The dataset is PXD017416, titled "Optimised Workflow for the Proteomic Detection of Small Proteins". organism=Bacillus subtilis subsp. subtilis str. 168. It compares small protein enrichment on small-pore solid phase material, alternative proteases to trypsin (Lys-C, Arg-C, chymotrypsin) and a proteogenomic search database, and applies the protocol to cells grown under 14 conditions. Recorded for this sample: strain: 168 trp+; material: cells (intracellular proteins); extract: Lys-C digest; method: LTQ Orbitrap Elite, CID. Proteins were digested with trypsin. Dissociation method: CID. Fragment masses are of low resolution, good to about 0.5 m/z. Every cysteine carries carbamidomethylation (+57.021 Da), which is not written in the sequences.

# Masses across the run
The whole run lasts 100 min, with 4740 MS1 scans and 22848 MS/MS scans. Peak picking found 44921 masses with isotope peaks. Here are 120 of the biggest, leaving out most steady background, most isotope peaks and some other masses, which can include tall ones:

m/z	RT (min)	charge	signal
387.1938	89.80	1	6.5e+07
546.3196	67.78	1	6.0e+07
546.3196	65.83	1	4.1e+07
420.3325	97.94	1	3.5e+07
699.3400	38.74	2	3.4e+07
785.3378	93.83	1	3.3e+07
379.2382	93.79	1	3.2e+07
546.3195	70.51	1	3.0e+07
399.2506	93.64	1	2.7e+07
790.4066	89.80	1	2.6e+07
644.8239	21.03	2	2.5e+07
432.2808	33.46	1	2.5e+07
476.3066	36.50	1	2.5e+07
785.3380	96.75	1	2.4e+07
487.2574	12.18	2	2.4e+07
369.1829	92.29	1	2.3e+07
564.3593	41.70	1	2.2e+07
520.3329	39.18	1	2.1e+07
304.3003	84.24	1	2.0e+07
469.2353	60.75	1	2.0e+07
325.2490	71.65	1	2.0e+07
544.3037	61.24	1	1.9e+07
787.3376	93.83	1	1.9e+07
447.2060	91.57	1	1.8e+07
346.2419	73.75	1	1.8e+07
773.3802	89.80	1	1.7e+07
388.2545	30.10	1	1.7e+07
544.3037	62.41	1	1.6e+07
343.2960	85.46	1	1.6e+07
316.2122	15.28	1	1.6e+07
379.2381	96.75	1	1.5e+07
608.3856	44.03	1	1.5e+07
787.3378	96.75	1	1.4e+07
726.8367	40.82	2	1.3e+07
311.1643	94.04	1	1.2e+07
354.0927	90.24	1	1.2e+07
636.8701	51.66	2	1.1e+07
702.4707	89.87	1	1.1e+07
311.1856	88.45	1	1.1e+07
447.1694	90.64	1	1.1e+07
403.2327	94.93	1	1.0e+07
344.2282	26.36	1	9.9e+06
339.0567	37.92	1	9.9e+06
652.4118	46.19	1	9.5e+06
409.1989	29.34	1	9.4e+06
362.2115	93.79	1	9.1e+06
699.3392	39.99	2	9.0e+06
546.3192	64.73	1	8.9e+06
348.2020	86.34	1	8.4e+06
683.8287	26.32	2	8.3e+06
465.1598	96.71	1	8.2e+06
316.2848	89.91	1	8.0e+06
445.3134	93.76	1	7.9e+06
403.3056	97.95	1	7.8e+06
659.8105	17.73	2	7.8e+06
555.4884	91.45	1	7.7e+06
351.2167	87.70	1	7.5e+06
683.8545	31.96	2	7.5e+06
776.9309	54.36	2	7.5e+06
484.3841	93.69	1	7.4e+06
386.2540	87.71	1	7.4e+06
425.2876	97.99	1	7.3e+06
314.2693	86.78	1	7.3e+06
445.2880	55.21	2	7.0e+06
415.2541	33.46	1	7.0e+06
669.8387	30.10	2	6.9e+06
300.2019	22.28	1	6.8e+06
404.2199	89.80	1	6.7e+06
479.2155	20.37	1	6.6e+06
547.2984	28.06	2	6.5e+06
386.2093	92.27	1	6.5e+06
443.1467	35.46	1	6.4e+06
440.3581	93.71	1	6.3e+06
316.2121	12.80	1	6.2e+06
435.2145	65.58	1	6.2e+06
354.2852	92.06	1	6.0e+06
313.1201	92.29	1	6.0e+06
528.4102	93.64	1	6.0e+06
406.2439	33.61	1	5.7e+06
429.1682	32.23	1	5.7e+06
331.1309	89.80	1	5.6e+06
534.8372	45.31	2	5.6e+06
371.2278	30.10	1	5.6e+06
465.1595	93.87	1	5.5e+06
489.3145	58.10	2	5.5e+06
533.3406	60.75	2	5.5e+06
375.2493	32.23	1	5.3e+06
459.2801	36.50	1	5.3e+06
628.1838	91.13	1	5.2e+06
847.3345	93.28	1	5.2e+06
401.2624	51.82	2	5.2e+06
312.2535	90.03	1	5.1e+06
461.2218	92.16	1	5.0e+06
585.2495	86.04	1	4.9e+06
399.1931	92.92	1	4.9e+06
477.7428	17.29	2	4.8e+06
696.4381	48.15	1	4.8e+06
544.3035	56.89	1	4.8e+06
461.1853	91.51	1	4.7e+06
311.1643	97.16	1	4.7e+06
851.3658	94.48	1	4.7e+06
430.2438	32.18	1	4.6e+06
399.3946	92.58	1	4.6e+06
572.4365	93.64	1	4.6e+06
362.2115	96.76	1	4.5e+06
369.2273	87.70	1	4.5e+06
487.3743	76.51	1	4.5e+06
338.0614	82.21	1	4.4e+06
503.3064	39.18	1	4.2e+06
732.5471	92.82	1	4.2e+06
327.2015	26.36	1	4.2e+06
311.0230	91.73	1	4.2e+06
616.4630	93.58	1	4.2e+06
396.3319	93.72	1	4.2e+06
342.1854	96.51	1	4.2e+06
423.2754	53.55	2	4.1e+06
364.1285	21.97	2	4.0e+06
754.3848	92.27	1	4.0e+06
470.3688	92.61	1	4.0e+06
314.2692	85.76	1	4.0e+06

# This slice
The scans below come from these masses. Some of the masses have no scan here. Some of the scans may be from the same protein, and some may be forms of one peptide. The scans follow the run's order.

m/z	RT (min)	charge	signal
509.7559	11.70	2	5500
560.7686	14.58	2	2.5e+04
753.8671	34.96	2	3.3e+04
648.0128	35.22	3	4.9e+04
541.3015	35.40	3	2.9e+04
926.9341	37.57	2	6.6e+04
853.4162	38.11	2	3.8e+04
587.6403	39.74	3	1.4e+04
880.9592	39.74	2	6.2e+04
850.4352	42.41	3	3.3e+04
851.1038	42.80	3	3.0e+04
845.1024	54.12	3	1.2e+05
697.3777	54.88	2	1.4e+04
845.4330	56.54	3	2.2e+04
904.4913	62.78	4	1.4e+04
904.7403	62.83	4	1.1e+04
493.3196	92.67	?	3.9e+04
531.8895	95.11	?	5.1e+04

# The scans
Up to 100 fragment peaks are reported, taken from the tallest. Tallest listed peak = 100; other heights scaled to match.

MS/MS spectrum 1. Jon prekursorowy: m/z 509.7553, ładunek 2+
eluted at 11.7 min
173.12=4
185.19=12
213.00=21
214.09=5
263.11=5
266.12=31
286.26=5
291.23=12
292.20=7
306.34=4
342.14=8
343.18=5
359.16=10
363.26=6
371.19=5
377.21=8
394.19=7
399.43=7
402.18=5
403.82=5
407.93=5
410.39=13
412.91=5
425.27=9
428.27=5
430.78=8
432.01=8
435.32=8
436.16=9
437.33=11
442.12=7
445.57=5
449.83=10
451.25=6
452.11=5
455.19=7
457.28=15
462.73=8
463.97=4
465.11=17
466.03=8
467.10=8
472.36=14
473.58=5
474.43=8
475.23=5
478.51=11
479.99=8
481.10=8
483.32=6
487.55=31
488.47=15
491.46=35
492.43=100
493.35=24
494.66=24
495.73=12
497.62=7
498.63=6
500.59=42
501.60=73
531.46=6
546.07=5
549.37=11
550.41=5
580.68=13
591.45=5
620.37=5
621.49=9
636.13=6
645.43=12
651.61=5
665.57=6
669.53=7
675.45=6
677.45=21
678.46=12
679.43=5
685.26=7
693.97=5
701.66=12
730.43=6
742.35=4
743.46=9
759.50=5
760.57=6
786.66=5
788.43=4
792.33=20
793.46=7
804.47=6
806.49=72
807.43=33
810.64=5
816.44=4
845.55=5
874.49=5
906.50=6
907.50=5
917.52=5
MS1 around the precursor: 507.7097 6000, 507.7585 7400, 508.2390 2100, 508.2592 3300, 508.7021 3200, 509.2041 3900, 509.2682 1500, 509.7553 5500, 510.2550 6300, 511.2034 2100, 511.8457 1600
Matched peaks: 363.26 y3, 492.43 y4, 549.37 y5, 620.37 y6, 677.45 y7, 806.49 y8, 399.43 b4, 788.43 y8-H2O, 185.19 a2, 500.59 p-H2O^2+, 493.35 y4 isotope, 550.41 y5 isotope, 678.46 y7 isotope, 807.43 y8 isotope
Best match: IVEGAGETDK
Confidence: 98%

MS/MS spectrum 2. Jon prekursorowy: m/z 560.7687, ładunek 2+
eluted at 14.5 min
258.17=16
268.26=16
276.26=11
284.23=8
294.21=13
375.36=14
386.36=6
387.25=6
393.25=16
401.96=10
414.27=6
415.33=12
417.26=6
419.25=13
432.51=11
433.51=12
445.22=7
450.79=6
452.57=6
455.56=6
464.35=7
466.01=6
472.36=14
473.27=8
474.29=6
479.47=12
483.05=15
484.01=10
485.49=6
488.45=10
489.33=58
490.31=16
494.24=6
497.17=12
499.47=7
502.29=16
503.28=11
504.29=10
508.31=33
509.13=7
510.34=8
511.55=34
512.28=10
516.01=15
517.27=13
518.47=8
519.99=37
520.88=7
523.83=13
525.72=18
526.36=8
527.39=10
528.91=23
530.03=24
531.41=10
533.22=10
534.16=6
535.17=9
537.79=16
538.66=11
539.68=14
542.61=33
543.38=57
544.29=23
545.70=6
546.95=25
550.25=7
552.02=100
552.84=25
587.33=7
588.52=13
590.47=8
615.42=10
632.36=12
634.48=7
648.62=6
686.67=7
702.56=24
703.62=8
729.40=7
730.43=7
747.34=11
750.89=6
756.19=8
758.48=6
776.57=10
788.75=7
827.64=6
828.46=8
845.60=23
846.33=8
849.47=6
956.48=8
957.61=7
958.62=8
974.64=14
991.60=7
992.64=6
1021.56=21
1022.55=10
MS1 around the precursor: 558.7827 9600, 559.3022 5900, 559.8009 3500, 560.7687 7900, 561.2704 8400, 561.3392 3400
Matched peaks: 276.26 y2, 375.36 y3, 489.33 y4, 588.52 y5, 702.56 y6, 849.47 y7, 483.05 y8^2+, 1021.56 y9, 511.55 y9^2+, 419.25 b4, 533.22 b5, 632.36 b6, 845.60 b8, 974.64 b9, 472.36 y4-NH3, 615.42 b6-NH3, 729.40 b7-NH3, 827.64 b8-H2O, 828.46 b8-NH3, 956.48 b9-H2O, 552.02 p-H2O^2+, 490.31 y4 isotope, 703.62 y6 isotope, 1022.55 y9 isotope
Best match: VGDM[Oxidation]NVNVEK
Confidence: 99%

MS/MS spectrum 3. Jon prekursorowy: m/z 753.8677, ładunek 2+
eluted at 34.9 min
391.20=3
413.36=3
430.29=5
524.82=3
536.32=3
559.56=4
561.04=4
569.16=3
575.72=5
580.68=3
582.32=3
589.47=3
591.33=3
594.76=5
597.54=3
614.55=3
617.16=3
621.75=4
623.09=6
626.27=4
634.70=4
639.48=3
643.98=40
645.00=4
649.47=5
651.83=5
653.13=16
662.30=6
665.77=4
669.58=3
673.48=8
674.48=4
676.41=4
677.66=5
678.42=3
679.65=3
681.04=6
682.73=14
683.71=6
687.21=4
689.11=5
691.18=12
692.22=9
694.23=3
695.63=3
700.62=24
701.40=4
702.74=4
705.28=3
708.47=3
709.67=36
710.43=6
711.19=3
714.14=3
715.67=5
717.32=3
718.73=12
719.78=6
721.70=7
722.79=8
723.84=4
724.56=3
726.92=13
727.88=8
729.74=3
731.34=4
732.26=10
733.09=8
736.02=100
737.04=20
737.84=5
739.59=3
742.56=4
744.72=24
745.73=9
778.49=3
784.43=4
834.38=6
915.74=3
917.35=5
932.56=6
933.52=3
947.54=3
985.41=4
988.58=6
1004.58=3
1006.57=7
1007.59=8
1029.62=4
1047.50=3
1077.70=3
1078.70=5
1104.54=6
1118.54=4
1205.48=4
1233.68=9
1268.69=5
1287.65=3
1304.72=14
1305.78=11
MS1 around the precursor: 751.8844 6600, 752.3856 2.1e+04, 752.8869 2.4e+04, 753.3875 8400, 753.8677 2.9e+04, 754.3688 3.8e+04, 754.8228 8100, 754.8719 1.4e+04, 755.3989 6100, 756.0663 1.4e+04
Matched peaks: 676.41 y7, 1006.57 y11, 1077.70 y12, 430.29 b4, 673.48 b7, 932.56 b10, 1104.54 b12, 1205.48 b13, 1304.72 b14, 988.58 y11-H2O, 413.36 b4-NH3, 1287.65 b14-NH3, 744.72 p-H2O^2+, 933.52 b10 isotope, 1305.78 b14 isotope
Best match: TNDVAGDGTTTATVLA
Confidence: 80%
Could also be: something else [20%]

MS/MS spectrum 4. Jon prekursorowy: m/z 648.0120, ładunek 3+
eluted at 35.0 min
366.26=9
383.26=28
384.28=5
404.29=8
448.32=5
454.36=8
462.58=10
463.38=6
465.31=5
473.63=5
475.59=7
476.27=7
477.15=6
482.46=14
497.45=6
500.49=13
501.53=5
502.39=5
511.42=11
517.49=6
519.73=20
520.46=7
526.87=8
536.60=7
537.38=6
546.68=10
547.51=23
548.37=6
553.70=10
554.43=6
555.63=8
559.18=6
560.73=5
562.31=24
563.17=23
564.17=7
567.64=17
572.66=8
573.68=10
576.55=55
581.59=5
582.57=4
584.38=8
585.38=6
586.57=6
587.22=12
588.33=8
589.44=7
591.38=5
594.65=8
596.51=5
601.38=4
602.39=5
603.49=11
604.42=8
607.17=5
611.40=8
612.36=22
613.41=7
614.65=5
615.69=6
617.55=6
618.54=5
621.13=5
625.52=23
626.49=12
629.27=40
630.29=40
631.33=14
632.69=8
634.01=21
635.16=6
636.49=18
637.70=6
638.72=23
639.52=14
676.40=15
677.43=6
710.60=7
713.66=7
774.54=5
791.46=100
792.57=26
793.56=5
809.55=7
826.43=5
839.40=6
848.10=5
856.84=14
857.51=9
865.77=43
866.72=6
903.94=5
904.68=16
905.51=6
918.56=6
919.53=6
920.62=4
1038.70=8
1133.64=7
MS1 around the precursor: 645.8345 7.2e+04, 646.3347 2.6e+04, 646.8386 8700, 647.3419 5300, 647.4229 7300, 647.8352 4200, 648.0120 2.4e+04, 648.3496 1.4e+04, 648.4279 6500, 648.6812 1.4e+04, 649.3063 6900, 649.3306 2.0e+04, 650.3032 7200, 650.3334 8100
Matched peaks: 448.32 y4, 676.40 y6, 791.46 y7, 904.68 y8, 865.77 y17^2+, 497.45 b5, 554.43 b6, 710.60 b8, 809.55 b9, 1038.70 b11, 519.73 b11^2+, 576.55 b12^2+, 634.01 b13^2+, 567.64 y10^2+ or b12-H2O^2+, 636.49 b7-NH3 or y12-H2O^2+, 677.43 y6 isotope, 792.57 y7 isotope, 905.51 y8 isotope
Best match: IVGRAGVGVDNIDIDEATK
Confidence: 99%

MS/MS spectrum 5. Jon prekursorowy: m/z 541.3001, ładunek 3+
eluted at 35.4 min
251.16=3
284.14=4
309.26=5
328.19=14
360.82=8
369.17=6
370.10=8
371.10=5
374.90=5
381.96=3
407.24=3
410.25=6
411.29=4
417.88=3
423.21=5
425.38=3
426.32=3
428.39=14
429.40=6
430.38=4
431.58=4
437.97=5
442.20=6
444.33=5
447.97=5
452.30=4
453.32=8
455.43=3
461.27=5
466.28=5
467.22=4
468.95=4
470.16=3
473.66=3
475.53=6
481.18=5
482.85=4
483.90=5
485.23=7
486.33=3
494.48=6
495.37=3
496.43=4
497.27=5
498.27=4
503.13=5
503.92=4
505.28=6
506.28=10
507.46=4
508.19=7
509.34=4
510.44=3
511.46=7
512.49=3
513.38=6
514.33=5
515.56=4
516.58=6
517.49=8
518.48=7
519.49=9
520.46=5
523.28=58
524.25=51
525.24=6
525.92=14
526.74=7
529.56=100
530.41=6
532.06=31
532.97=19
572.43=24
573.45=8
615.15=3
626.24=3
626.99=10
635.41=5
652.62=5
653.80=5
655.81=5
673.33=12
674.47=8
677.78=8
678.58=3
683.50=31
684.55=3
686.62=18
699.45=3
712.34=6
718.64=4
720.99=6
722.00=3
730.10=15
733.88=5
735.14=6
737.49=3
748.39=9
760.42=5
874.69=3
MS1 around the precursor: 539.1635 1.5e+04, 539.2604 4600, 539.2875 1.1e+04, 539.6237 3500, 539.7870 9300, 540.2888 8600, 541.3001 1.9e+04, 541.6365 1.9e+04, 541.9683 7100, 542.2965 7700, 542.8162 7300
Matched peaks: 444.33 y4, 572.43 y6, 673.33 y7, 760.42 y8, 686.62 y13^2+, 730.10 y14^2+, 251.16 b2, 748.39 b6, 525.92 b9^2+, 328.19 y7-H2O^2+, 573.45 y6 isotope
Best match: YSERVLNSTGALALK
Confidence: 99%

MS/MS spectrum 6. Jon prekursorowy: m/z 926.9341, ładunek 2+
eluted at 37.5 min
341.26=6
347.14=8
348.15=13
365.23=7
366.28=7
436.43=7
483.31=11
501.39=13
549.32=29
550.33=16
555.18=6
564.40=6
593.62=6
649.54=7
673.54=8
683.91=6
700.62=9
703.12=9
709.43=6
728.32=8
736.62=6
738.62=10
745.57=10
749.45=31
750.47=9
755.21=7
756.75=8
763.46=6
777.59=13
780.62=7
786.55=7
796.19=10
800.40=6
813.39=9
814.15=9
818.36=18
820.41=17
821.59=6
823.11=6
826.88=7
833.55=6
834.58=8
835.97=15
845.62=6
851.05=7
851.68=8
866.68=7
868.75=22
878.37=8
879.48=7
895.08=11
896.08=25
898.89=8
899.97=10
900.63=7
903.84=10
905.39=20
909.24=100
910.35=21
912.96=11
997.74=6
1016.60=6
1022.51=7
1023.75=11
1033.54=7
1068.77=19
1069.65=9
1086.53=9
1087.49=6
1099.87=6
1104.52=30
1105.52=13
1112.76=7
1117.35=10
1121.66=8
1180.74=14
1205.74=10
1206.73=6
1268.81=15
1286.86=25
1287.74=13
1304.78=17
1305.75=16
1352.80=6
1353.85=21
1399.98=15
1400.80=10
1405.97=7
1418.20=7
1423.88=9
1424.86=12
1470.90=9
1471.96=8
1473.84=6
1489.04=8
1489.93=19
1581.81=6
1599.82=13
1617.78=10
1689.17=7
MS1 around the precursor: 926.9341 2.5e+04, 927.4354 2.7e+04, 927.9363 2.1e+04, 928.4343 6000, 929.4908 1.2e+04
Matched peaks: 365.23 y3, 549.32 y5, 749.45 y7, 820.41 y8, 1022.51 y10, 1180.74 y12, 1352.80 y14, 501.39 b5, 1033.54 b11, 1104.52 b12, 1304.78 b14, 347.14 y3-H2O, 348.15 y3-NH3, 483.31 b5-H2O, 813.39 b9-H2O, 1016.60 b11-NH3, 1086.53 b12-H2O, 1599.82 b17-NH3, 750.47 y7 isotope, 821.59 y8 isotope, 1105.52 b12 isotope, 1305.75 b14 isotope
Best match: TNDVAGDGTTTATVLAQAM[Oxidation]
Confidence: 99%

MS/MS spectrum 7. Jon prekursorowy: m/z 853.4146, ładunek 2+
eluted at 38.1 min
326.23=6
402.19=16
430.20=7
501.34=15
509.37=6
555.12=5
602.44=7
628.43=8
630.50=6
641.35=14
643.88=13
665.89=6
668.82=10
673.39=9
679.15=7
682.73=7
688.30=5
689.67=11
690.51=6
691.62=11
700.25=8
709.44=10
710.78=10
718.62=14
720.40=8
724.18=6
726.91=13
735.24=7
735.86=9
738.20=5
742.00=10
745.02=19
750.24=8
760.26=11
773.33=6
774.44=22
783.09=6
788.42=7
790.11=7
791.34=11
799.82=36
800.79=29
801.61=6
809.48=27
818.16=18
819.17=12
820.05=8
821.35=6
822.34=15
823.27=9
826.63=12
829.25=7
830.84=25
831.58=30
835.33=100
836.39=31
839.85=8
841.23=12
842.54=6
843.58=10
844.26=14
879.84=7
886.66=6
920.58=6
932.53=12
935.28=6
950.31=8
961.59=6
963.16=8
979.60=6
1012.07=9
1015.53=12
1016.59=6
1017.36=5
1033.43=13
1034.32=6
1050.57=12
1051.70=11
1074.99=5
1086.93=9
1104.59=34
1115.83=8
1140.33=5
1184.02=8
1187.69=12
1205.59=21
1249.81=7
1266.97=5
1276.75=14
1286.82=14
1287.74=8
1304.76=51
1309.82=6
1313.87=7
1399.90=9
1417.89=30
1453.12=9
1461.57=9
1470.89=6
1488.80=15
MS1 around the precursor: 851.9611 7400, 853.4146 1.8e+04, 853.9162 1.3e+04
Relative to scan 6, this peptide measures about 147.04 Da lighter. Recurring here: that scan's b12 and b14. Moved by the same mass: scan 6's y7 to 602.44 (y6 here).
Matched peaks: 602.44 y6, 774.44 y8, 1276.75 y14, 430.20 b4, 831.58 b9, 932.53 b10, 1104.59 b12, 1304.76 b14, 1417.89 b15, 1488.80 b16, 1015.53 b11-H2O, 1286.82 b14-H2O, 1399.90 b15-H2O, 1470.89 b16-H2O, 402.19 y4 or a4, 501.34 b5 or y5, 673.39 b7 or y7, 1033.43 b11 or y11, 1187.69 b13-H2O or y13-H2O, 1205.59 y13 or b13
Best match: TNDVAGDGTTTATVLAQA
Confidence: 99%

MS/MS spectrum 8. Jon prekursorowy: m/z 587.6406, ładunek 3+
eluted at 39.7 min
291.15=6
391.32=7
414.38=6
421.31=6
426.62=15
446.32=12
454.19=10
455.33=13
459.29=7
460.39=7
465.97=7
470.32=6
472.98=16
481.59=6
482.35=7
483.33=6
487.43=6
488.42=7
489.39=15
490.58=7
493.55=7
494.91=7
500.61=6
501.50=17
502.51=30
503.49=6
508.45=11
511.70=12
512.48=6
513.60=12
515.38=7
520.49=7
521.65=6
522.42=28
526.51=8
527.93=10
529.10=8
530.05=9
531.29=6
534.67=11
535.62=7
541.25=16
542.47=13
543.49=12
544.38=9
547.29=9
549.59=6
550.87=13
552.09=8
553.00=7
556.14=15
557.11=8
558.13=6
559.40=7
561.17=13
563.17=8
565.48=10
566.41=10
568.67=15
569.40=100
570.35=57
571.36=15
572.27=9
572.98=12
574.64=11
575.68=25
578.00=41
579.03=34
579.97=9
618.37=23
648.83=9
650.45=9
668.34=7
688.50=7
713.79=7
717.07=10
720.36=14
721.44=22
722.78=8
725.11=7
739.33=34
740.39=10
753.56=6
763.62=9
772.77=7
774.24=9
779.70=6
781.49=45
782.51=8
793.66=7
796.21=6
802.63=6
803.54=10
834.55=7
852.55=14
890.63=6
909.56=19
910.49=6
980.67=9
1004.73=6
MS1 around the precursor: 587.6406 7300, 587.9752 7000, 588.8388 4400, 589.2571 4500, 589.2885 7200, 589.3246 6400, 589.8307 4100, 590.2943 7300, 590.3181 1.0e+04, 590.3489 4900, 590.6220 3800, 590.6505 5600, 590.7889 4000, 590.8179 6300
Matched peaks: 489.39 y5, 618.37 y6, 781.49 y7, 909.56 y8, 455.33 y8^2+, 547.29 y10^2+, 569.40 b5, 668.34 b6, 739.33 b7, 852.55 b8, 980.67 b9, 414.38 y4-H2O, 721.44 b7-H2O, 834.55 b8-H2O, 740.39 b7 isotope, 782.51 y7 isotope, 910.49 y8 isotope
Best match: EPVQDVAIQYEGTIAK
Confidence: 99%

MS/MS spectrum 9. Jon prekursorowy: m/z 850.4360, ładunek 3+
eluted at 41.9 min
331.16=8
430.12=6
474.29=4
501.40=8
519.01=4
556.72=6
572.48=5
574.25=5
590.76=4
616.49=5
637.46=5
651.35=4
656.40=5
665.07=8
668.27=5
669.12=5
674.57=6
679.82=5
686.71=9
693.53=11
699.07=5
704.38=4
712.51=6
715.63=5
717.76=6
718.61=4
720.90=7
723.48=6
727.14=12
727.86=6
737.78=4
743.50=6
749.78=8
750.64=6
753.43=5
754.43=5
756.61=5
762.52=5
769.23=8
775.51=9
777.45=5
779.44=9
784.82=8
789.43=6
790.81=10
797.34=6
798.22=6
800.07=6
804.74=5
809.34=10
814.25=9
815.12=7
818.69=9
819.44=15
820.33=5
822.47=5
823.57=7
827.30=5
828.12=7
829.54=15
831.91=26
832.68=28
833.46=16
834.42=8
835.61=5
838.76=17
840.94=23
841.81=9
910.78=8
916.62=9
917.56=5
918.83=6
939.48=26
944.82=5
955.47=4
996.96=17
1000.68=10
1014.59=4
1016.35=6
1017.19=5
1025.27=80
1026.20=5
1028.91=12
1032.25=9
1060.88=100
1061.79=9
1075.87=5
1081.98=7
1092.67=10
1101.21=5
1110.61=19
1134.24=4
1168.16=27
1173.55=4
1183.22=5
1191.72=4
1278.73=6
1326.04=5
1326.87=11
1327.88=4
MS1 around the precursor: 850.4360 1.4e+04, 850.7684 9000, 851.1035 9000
Matched peaks: 723.48 y13^2+, 939.48 y18^2+, 996.96 y19^2+, 1025.27 y20^2+, 1060.88 y21^2+, 331.16 b3, 430.12 b4, 814.25 b9-NH3, 809.34 y15^2+ or b17^2+
Best match: TNDVAGDGTTTATVLAQAM[Oxidation]IREGLK
Confidence: 90%

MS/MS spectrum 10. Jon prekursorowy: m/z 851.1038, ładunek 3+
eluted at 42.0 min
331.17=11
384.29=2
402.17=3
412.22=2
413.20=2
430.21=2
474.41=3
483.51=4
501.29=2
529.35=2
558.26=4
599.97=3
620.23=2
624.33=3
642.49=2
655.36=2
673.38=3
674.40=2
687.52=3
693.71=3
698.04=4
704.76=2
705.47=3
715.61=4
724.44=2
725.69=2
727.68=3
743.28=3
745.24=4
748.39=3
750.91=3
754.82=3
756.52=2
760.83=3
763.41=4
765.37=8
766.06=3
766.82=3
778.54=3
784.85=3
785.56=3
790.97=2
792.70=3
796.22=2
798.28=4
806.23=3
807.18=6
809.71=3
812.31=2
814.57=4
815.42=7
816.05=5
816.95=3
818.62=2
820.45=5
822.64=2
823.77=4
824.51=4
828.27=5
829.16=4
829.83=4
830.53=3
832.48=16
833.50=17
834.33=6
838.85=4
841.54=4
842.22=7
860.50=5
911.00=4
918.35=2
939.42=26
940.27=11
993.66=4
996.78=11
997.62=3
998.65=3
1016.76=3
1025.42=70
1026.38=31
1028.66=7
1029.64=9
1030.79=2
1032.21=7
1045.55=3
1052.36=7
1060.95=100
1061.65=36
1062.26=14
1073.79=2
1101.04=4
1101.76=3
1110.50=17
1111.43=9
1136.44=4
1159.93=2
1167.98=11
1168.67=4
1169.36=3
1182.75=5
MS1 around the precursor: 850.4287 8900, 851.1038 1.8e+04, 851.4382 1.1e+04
Matched peaks: 939.42 y18^2+, 996.78 y19^2+, 1025.42 y20^2+, 1060.95 y21^2+, 1110.50 y22^2+, 1167.98 y23^2+, 331.17 b3, 430.21 b4, 501.29 b5, 558.26 b6
Best match: TNDVAGDGTTTATVLAQ[Deamidated]AM[Oxidation]IREGLK at M+1
Confidence: 85%
Could also be: something else [15%]

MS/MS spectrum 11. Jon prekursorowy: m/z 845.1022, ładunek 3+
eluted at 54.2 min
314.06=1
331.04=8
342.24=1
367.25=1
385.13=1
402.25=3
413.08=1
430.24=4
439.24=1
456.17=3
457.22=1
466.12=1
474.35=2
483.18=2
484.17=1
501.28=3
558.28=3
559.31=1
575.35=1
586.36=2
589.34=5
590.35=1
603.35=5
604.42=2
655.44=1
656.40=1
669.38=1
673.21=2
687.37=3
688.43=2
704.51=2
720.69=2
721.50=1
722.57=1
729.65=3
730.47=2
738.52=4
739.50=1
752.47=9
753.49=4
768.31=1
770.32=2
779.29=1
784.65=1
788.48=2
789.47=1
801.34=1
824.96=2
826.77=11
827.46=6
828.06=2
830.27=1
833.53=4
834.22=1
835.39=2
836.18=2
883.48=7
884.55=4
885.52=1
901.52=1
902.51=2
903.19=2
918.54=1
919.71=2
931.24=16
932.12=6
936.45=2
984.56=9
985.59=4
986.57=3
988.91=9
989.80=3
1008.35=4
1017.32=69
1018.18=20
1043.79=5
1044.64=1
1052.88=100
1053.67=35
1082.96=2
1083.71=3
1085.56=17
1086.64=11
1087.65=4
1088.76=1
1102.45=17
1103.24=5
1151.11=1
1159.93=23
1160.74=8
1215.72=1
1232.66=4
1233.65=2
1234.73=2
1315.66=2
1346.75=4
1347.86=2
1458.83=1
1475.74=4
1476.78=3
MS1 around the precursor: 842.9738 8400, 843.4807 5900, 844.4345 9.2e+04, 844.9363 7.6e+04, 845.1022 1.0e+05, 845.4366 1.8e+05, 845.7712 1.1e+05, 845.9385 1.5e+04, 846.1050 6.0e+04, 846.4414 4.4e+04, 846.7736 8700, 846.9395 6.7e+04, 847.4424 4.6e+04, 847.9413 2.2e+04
Compared with scan 9, this peptide measures about 16.00 Da lighter. Shared peaks include that scan's b3 and b4. Moved by the same mass, divided by the ion's charge: that scan's y18^2+ to 931.24, y19^2+ to 988.91, y20^2+ to 1017.32, y21^2+ to 1052.88.
Matched peaks: 902.51 y17^2+, 931.24 y18^2+, 988.91 y19^2+, 1017.32 y20^2+, 1052.88 y21^2+, 1102.45 y22^2+, 1159.93 y23^2+, 331.04 b3, 430.24 b4, 501.28 b5, 558.28 b6, 673.21 b7, 603.35 b13^2+, 559.31 b6 isotope
Best match: TNDVAGDGTTTATVLAQAMIREGLK
Confidence: 90%

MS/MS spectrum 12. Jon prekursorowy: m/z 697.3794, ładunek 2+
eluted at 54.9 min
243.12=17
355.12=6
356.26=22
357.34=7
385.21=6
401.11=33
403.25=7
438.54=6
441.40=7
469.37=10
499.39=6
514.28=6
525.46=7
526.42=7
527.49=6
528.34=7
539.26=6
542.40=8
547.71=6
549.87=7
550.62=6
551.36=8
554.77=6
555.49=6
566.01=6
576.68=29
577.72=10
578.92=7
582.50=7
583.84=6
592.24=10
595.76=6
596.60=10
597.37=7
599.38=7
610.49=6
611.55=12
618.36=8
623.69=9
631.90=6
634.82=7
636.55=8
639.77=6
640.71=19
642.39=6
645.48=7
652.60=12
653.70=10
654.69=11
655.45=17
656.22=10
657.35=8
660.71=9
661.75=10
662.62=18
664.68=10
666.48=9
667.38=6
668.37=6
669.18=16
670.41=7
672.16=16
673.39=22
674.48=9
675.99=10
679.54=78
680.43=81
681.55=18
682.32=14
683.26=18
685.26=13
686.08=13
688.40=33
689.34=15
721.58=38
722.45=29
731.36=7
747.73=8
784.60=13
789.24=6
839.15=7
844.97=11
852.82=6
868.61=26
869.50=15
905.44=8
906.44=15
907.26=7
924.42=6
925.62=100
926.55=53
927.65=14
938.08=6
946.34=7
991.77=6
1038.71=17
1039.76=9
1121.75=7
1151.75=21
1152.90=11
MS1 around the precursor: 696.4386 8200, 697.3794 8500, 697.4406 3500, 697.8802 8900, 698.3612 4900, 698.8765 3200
Matched peaks: 403.25 y3, 664.68 y5, 721.58 y6, 868.61 y7, 925.62 y8, 1038.71 y9, 1151.75 y10, 576.68 y10^2+, 243.12 b2, 356.26 b3, 469.37 b4, 673.39 b6, 991.77 b9, 655.45 b6-H2O, 441.40 a4, 688.40 p-H2O^2+, 357.34 b3 isotope, 674.48 b6 isotope, 869.50 y7 isotope, 926.55 y8 isotope, 1039.76 y9 isotope, 1152.90 y10 isotope
Best match: IQ[Deamidated]LIGFGNFEVR
Confidence: 98%

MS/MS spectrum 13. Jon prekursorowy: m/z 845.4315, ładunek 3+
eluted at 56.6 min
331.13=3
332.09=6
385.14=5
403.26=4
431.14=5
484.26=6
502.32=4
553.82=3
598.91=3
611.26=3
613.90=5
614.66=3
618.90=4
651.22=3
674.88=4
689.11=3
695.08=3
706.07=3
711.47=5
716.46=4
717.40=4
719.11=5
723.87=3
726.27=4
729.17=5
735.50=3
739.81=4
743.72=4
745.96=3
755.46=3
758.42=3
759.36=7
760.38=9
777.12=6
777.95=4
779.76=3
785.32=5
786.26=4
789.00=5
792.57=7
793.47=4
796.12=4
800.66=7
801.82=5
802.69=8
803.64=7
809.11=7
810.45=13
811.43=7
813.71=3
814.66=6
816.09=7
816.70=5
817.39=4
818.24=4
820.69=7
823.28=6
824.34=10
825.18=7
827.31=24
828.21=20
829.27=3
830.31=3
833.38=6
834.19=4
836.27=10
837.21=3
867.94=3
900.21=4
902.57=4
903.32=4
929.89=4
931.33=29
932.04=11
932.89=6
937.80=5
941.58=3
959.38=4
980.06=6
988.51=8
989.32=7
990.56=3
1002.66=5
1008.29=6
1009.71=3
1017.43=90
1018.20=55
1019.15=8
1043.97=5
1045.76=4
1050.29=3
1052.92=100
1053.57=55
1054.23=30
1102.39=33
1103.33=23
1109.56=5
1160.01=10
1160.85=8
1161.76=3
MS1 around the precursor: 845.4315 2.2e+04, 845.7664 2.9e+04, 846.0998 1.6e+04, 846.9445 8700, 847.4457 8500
Against scan 11, the neutral mass is about 0.99 Da heavier. The peaks in common include that scan's y18^2+, y21^2+, y22^2+ and y23^2+.
Matched peaks: 931.33 y18^2+, 1052.92 y21^2+, 1102.39 y22^2+, 1160.01 y23^2+, 332.09 b3, 431.14 b4, 502.32 b5, 1017.43 y20^2+ or b11-NH3
Best match: TN[Deamidated]DVAGDGTTTATVLAQAMIREGLK
Confidence: 75%
Could also be: something else [25%]

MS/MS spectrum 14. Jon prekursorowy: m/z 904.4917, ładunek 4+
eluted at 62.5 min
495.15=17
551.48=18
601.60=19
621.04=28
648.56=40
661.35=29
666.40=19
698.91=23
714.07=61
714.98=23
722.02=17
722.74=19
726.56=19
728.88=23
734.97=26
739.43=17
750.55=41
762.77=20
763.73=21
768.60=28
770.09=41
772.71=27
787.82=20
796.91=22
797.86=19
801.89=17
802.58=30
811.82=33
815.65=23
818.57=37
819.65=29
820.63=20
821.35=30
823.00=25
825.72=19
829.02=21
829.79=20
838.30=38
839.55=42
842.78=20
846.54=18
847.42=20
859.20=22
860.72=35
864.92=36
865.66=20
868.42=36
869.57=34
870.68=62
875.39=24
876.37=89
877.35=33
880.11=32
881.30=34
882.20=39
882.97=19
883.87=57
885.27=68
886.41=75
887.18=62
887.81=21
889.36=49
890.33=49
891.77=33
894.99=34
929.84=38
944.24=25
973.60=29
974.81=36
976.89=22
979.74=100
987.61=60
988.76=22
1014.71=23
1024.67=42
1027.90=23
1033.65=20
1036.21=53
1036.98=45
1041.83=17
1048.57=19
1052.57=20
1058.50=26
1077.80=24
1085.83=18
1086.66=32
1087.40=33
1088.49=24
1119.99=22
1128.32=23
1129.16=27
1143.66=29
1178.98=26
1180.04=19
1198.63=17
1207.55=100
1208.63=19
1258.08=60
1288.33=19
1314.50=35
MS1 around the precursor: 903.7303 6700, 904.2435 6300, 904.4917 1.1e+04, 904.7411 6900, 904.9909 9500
Matched peaks: 886.41 y8, 973.60 y9, 979.74 y18^2+, 1036.21 y19^2+, 1085.83 y20^2+, 1178.98 y22^2+, 1207.55 y23^2+, 1258.08 y24^2+, 1314.50 y25^2+, 987.61 b9, 601.60 b11^2+, 829.02 b16^2+, 944.24 b18^2+, 1086.66 b21^2+, 881.30 b25^3+, 988.76 b9 isotope
Best match: KAM[Oxidation]LEDIAVLTGGEVITEDLGLDLKSTQIAQLGR at M+1
Confidence: 80%
Could also be: something else [20%]

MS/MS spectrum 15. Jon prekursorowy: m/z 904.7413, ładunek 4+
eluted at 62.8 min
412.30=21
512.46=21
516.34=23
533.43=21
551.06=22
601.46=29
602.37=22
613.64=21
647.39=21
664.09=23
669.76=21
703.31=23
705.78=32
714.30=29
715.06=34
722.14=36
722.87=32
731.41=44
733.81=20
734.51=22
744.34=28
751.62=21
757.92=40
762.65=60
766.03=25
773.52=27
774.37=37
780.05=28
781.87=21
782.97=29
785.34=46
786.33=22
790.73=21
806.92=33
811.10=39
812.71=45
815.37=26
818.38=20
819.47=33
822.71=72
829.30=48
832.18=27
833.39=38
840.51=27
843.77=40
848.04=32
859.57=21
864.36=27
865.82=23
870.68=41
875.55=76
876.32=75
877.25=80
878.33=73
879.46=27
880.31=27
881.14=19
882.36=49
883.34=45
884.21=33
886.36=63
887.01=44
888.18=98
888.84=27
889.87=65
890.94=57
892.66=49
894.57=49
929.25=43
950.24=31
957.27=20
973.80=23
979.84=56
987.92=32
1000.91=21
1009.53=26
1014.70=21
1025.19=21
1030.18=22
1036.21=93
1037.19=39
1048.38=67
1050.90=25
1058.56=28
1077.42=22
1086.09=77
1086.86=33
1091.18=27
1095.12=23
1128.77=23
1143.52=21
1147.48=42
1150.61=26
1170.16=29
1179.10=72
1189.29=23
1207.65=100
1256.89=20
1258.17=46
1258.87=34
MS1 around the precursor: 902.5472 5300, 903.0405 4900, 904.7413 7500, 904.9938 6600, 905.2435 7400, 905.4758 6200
Matched peaks: 785.34 y7, 886.36 y8, 929.25 y17^2+, 979.84 y18^2+, 1036.21 y19^2+, 1179.10 y22^2+, 601.46 b11^2+, 722.87 b14^2+, 786.33 y7 isotope
Best match: KAM[Oxidation]LEDIAVLTGGEVITEDLGLDLKSTQIAQLGR at M+2
Confidence: 98%

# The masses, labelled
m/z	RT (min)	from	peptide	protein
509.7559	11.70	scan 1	IVEGAGETDK	groEL
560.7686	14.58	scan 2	VGDM[Oxidation]NVNVEK	yvrC
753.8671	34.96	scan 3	TNDVAGDGTTTATVLA (uncertain)	groEL, if the peptide is right
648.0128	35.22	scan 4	IVGRAGVGVDNIDIDEATK	serA
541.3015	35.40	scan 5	YSERVLNSTGALALK	pdhD
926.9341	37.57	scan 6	TNDVAGDGTTTATVLAQAM[Oxidation]	groEL
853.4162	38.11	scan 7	TNDVAGDGTTTATVLAQA	groEL
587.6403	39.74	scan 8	EPVQDVAIQYEGTIAK	serA
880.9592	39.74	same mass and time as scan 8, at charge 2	EPVQDVAIQYEGTIAK	serA
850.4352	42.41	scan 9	TNDVAGDGTTTATVLAQAM[Oxidation]IREGLK	groEL
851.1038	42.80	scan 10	TNDVAGDGTTTATVLAQ[Deamidated]AM[Oxidation]IREGLK at M+1	groEL
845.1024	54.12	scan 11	TNDVAGDGTTTATVLAQAMIREGLK	groEL
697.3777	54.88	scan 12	IQ[Deamidated]LIGFGNFEVR	hbs
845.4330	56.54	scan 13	TN[Deamidated]DVAGDGTTTATVLAQAMIREGLK (uncertain)	groEL, if the peptide is right
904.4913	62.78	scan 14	KAM[Oxidation]LEDIAVLTGGEVITEDLGLDLKSTQIAQLGR at M+1 (uncertain)	groEL, if the peptide is right
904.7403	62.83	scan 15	KAM[Oxidation]LEDIAVLTGGEVITEDLGLDLKSTQIAQLGR at M+2	groEL
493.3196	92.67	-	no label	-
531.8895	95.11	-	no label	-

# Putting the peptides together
- Scans 1, 6, 7, 9, 10, 11 and 15: 5 peptides of Chaperonin GroEL (groEL, P28598). These scans cover residues 80-104, 284-317 and 330-339 of its 544 residues. Scans 3, 13 and 14 may belong here too.
- Scans 4 and 8: 2 peptides of D-3-phosphoglycerate dehydrogenase (serA, P35136). These scans cover residues 65-83 and 342-357 of its 525 residues.